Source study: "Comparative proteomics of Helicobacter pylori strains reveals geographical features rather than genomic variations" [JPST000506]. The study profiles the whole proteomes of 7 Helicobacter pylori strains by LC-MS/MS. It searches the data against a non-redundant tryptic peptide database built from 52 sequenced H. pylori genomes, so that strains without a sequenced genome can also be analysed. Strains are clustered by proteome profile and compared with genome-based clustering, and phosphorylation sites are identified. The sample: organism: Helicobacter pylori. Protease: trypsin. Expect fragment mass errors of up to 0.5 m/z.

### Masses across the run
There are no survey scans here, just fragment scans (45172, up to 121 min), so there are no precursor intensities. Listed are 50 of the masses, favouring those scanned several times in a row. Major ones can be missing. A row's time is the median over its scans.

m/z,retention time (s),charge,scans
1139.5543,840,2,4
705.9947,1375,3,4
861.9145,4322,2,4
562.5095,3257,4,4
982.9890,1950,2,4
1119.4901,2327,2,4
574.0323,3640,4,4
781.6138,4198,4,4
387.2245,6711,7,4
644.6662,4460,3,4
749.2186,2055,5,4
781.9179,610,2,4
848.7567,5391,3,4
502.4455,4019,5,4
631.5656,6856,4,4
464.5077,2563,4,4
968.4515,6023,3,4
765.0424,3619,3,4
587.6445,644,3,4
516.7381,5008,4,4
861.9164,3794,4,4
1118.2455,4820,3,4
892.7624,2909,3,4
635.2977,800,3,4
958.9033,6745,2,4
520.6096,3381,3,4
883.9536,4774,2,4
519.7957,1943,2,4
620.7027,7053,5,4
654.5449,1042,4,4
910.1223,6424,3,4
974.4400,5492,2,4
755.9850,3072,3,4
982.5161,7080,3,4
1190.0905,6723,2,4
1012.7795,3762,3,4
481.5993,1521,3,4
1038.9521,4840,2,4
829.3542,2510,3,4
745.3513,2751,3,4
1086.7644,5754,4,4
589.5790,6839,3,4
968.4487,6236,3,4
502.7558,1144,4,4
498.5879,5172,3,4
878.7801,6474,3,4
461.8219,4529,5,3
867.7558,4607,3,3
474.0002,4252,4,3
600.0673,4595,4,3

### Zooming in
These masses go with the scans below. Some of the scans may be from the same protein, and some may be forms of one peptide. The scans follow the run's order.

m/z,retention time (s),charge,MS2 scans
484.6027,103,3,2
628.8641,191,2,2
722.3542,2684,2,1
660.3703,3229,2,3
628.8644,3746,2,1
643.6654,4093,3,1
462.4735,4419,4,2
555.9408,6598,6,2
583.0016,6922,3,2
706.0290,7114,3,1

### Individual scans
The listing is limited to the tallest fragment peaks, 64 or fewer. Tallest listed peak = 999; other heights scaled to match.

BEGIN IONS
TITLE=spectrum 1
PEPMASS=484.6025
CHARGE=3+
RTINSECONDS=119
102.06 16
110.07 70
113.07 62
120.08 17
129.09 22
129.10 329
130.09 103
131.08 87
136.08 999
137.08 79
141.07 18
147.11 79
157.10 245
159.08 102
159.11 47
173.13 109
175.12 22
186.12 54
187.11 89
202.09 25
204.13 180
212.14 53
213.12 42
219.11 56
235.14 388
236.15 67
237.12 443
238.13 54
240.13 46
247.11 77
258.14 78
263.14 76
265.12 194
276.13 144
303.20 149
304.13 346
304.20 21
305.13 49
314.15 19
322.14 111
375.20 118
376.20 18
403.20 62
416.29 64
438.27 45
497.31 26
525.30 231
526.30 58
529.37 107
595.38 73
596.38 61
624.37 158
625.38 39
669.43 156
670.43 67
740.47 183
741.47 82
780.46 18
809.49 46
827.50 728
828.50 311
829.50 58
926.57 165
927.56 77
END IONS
Candidates, best first:
1. KESGLMGLQTFLK, probability 0.20
2. GAFFTPRIWVEK selected as M+1, probability 0.15
3. none of these, probability 0.65
Source protein: Portal protein (B0X56_05230, A0ABD6QWS9), if the peptide is right
Fragment assignments, assuming the first: y1 +K (147.11); y3^2 +FL (204.13); y6^2 +LQT (375.20); b2 +KE (258.14); b3^2 +S (173.13); y1-18 (129.10); b2-18 (240.13); b5-18 (497.31); b9-18 (926.57); Imm-F (120.08); b9-18 iso1 (927.56)

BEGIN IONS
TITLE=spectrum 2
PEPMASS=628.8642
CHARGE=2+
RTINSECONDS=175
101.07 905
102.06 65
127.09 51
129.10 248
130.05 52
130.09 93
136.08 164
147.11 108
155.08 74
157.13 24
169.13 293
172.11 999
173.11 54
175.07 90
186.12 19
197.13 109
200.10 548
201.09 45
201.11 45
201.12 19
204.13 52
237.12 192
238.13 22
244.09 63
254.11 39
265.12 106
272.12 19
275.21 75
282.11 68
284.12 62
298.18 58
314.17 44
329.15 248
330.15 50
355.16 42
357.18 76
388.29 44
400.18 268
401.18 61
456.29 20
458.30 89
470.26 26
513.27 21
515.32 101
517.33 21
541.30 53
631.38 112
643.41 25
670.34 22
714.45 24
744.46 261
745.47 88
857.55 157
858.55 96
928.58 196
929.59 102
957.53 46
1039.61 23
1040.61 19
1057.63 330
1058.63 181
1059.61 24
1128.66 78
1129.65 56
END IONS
Candidates, best first:
1. KAVEAQSVSPLK, probability 0.75
2. none of these, probability 0.25
Source protein: Outer membrane protein (HGK51_07080, A0ABD7CDW6), if the peptide is right
Fragment assignments: y1 +K (147.11); y3 +PL (357.18); y10 (1057.63); y11 +A (1128.66); b2 +KA (200.10); b7 (714.45); y1-18 (129.10); y10-18 (1039.61); b3-17 (282.11); a1 (101.07); a2 (172.11); a4 (400.18); y10 iso1 (1058.63); y11 iso1 (1129.65)

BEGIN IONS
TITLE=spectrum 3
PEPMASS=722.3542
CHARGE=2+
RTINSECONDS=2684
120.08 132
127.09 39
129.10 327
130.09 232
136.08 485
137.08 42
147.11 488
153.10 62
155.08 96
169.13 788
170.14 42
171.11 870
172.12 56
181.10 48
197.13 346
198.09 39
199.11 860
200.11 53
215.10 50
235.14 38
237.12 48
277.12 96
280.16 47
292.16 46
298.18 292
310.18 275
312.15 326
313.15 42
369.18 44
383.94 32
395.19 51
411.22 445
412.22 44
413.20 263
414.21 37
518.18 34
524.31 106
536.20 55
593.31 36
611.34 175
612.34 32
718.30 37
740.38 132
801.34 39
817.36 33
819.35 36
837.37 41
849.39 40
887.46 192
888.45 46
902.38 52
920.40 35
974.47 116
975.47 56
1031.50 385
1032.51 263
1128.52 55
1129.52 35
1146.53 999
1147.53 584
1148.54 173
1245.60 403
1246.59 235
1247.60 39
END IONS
Candidates, best first:
1. EWPPPPPTEEHK, probability 0.85
2. none of these, probability 0.15
Source protein: Protein phosphatase CheZ (cheZ, O24976)
Fragment assignments: y1 +K (147.11); y6 (740.38); y7 +P (837.37); y9 +PP (1031.50); y10 +P (1128.52); b7 (801.34); b8 +T (902.38); y1-18 (129.10); y4-18 (524.31); y7-18 (819.35); b2-18 (298.18); b3 or y3 (413.20); y9 iso1 (1032.51); y10 iso1 (1129.52)

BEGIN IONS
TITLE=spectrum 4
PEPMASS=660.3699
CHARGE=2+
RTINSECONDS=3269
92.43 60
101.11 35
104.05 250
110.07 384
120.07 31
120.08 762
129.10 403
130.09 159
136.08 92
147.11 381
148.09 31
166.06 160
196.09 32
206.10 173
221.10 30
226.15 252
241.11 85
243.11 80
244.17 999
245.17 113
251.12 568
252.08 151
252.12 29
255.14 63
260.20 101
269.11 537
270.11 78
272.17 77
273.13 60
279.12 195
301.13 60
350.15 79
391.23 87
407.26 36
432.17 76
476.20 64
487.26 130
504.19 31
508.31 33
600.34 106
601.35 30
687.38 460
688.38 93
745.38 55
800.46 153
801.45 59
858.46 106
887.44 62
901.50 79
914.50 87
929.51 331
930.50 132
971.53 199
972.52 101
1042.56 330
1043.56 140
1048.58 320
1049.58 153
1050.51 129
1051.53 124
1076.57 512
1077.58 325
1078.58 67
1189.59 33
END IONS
Candidates, best first:
1. QDFANGVLSKLK, probability 0.50
2. SSSIRDVIAFPK, probability 0.20
3. none of these, probability 0.30
Source protein: GTP-binding protein Der (HPATCC43504_01157, A0AAD1DC55), if the peptide is right
Fragment assignments, assuming the first: y1 +K (147.11); y2 +L (260.20); y6 (687.38); y8 +NG (858.46); y9 +A (929.51); y10 +F (1076.57); b2 +QD (244.17); b3 +F (391.23); y1-18 (129.10); y2-17 (243.11); b2-18 (226.15); b10-18 (1042.56); a1 (101.11); Imm-F (120.08); y6 iso1 (688.38); y9 iso1 (930.50); b10-18 iso1 (1043.56); y10 iso1 (1077.58)

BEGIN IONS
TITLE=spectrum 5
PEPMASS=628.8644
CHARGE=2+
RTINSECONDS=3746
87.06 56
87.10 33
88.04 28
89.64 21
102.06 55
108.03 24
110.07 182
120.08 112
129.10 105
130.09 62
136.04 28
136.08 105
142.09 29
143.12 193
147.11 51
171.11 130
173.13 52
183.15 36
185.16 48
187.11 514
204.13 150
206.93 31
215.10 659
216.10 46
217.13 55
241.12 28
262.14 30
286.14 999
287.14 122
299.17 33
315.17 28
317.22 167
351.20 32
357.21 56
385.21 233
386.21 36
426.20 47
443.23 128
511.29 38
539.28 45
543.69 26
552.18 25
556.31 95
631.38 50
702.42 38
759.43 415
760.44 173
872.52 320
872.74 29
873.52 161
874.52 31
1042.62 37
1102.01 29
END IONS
Candidates, best first:
1. DVAVIGASNIIGK, probability 0.90
Fragment assignments: y1 +K (147.11); y2 +G (204.13); y3 +I (317.22); y6 +SNI (631.38); y7 +A (702.42); y8 +G (759.43); y9 +I (872.52); y11 +AV (1042.62); b2 +DV (215.10); b3 +A (286.14); b4 +V (385.21); y1-18 (129.10); y3-18 (299.17); a2 (187.11); a4 (357.21); b4 iso1 (386.21); y8 iso1 (760.44)

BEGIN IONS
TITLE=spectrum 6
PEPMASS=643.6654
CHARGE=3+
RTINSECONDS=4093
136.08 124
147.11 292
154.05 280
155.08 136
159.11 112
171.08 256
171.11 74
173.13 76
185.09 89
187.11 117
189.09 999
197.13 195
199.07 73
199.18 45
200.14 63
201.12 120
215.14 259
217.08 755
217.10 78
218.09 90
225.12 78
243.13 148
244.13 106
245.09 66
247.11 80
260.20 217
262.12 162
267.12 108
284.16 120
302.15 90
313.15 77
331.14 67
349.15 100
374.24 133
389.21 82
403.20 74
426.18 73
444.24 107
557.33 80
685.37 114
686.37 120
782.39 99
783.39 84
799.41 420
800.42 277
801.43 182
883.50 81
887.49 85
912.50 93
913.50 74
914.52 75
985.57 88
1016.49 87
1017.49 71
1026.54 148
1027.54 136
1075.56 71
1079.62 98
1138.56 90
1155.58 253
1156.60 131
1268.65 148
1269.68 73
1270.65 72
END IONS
Candidates, best first:
1. NQMNESAIEIAQLLLNQ, probability 0.25
2. none of these, probability 0.75
Source protein: a variant or close relative of Tetratricopeptide repeat protein (HK440_07045, A0AAE7ARQ1), if the peptide is right
Fragment assignments: y1 +Q (147.11); y3 +LN (374.24); y7 (799.41); y8 +I (912.50); b2 +NQ (243.13); b9 (1017.49); y7-17 (782.39); b2-18 (225.12); b6-18 (686.37); a2 (215.14); y7 iso1 (800.42)

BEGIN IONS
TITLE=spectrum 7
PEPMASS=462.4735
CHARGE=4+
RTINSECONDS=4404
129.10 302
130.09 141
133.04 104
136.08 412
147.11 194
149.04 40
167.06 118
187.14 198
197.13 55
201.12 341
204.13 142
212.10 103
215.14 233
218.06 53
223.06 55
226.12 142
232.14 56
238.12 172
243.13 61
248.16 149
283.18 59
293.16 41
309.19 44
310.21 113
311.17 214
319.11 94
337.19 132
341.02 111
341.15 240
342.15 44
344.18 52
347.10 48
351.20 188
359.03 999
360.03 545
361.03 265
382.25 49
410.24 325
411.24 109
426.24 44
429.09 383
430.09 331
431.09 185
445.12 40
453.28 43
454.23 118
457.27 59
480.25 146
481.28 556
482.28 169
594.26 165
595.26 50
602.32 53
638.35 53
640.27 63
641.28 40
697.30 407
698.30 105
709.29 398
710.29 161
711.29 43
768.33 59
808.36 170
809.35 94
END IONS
Candidates, best first:
1. KDPLDSMTQLC(+57.02)TFYK, probability 0.80
2. none of these, probability 0.20
Source protein: hydroxyethylthiazole kinase (C2R92_02355, A0A2T6SVH7), if the peptide is right
Fragment assignments: y1 +K (147.11); y2 +Y (310.21); y3 +F (457.27); y7^2 (480.25); y11^2 (697.30); b3 +KDP (341.15); b4 +L (454.23); y1-18 (129.10); y2-17 (293.16); b2-18 (226.12); b6-18 (638.35); Imm-Y (136.08)

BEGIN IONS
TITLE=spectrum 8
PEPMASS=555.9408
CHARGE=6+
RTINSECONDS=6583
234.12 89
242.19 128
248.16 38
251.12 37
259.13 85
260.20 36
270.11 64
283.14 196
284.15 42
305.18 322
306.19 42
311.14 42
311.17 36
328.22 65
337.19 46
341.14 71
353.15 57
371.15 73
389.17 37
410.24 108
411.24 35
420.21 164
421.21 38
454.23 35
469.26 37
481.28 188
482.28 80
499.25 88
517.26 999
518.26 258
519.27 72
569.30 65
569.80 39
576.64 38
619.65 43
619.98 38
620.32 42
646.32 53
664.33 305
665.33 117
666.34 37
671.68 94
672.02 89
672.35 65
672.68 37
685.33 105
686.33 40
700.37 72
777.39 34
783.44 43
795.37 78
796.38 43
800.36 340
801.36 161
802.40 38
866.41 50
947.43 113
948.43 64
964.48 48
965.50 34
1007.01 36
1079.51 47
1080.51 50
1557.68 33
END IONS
Candidates, best first:
1. (+57.02)-EDNTLFRLGEHAYNLGLMEQDFYKELK, probability 0.40
2. E(+57.02)DNTLFRLGEHAYNLGLMEQDFYKELK, probability 0.10
3. ED(+57.02)NTLFRLGEHAYNLGLMEQDFYKELK, probability 0.10
4. EDNTLFRLGEH(+57.02)AYNLGLMEQDFYKELK, probability 0.05
5. none of these, probability 0.35
Source protein: a variant or close relative of tRNA uridine 5-carboxymethylaminomethyl modification enzyme MnmG (mnmG, Q9ZML9), if the peptide is right
Fragment assignments, assuming the first: y3 +ELK (389.17); y20^3 (800.36); b6 (777.39); b11^2 (685.33); y2-18 (242.19); y3-18 (371.15); y4^2 or b4^2 (259.13); b4-18 or y4-18 (499.25); y4 or b4 (517.26)

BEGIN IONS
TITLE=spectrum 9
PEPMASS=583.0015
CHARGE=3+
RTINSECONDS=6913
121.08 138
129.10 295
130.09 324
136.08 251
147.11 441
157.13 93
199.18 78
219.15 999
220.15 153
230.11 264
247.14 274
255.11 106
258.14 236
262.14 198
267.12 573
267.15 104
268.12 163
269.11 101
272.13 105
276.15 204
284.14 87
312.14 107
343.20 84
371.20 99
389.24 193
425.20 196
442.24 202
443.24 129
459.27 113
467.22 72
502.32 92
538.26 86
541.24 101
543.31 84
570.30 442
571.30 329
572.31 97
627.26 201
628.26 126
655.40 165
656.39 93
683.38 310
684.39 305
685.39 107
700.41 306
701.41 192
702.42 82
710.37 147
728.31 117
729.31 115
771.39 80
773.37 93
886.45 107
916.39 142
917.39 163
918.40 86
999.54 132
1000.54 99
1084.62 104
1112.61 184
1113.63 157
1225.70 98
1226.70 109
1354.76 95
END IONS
Candidates, best first:
1. SVHNYFLGKAIKELK, probability 0.90
Source protein: DNA methylase (A0A3G1LWU6)
Fragment assignments: y1 +K (147.11); y3 +EL (389.24); y8 (886.45); y9 +L (999.54); y11^2 +YF (655.40); y1-18 (129.10); y1-17 (130.09); y3-18 (371.20); y6-18 (683.38); Imm-Y (136.08); y9 iso1 (1000.54)

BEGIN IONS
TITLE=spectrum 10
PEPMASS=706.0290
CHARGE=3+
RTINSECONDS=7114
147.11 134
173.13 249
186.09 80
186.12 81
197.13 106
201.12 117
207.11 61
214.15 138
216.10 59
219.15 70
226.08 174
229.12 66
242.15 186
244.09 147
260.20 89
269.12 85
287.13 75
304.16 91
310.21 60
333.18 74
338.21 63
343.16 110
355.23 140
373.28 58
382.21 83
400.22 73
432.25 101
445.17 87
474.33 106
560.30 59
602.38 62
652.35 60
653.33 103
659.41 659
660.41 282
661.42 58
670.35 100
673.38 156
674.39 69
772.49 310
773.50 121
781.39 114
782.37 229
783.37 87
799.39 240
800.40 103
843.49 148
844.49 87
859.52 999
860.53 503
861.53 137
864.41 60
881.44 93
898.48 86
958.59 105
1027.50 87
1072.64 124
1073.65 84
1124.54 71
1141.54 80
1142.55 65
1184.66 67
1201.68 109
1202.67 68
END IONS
Candidates, best first:
1. SRKNALELYQDFIEDFK, probability 0.25
2. none of these, probability 0.75
Source protein: a variant or close relative of Molybdopterin synthase catalytic subunit (BB432_05570, A0AAX0RJZ1), if the peptide is right
Fragment assignments: y1 +K (147.11); y10^2 (659.41); b2 +SR (244.09); b6 (670.35); b7 +E (799.39); b10^2 +LYQ (602.38); b2-18 (226.08); b3-17 (355.23); b6-18 (652.35); b6-17 (653.33); b7-17 (782.37); a2 (216.10); b7-17 iso1 (783.37); b7 iso1 (800.40)

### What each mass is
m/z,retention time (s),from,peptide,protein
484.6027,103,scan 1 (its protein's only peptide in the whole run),KESGLMGLQTFLK (only a guess),"Portal protein (A0ABD6QWS9), if the peptide is right (rests on one peptide)"
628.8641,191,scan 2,KAVEAQSVSPLK (uncertain),"Outer membrane protein (A0ABD7CDW6), if the peptide is right"
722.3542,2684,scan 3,EWPPPPPTEEHK,cheZ
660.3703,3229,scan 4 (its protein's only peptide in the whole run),QDFANGVLSKLK (uncertain),"GTP-binding protein Der (A0AAD1DC55), if the peptide is right (rests on one peptide)"
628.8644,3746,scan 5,DVAVIGASNIIGK,-
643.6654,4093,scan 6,NQMNESAIEIAQLLLNQ (only a guess),"a variant or close relative of Tetratricopeptide repeat protein (A0AAE7ARQ1), if the peptide is right"
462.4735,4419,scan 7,KDPLDSMTQLC(+57.02)TFYK (uncertain),"hydroxyethylthiazole kinase (A0A2T6SVH7), if the peptide is right"
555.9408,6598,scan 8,(+57.02)-EDNTLFRLGEHAYNLGLMEQDFYKELK (only a guess),"a variant or close relative of mnmG, if the peptide is right"
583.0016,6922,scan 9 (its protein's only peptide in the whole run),SVHNYFLGKAIKELK,DNA methylase (A0A3G1LWU6) (rests on one peptide)
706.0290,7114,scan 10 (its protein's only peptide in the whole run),SRKNALELYQDFIEDFK (only a guess),"a variant or close relative of Molybdopterin synthase catalytic subunit (A0AAX0RJZ1), if the peptide is right (rests on one peptide)"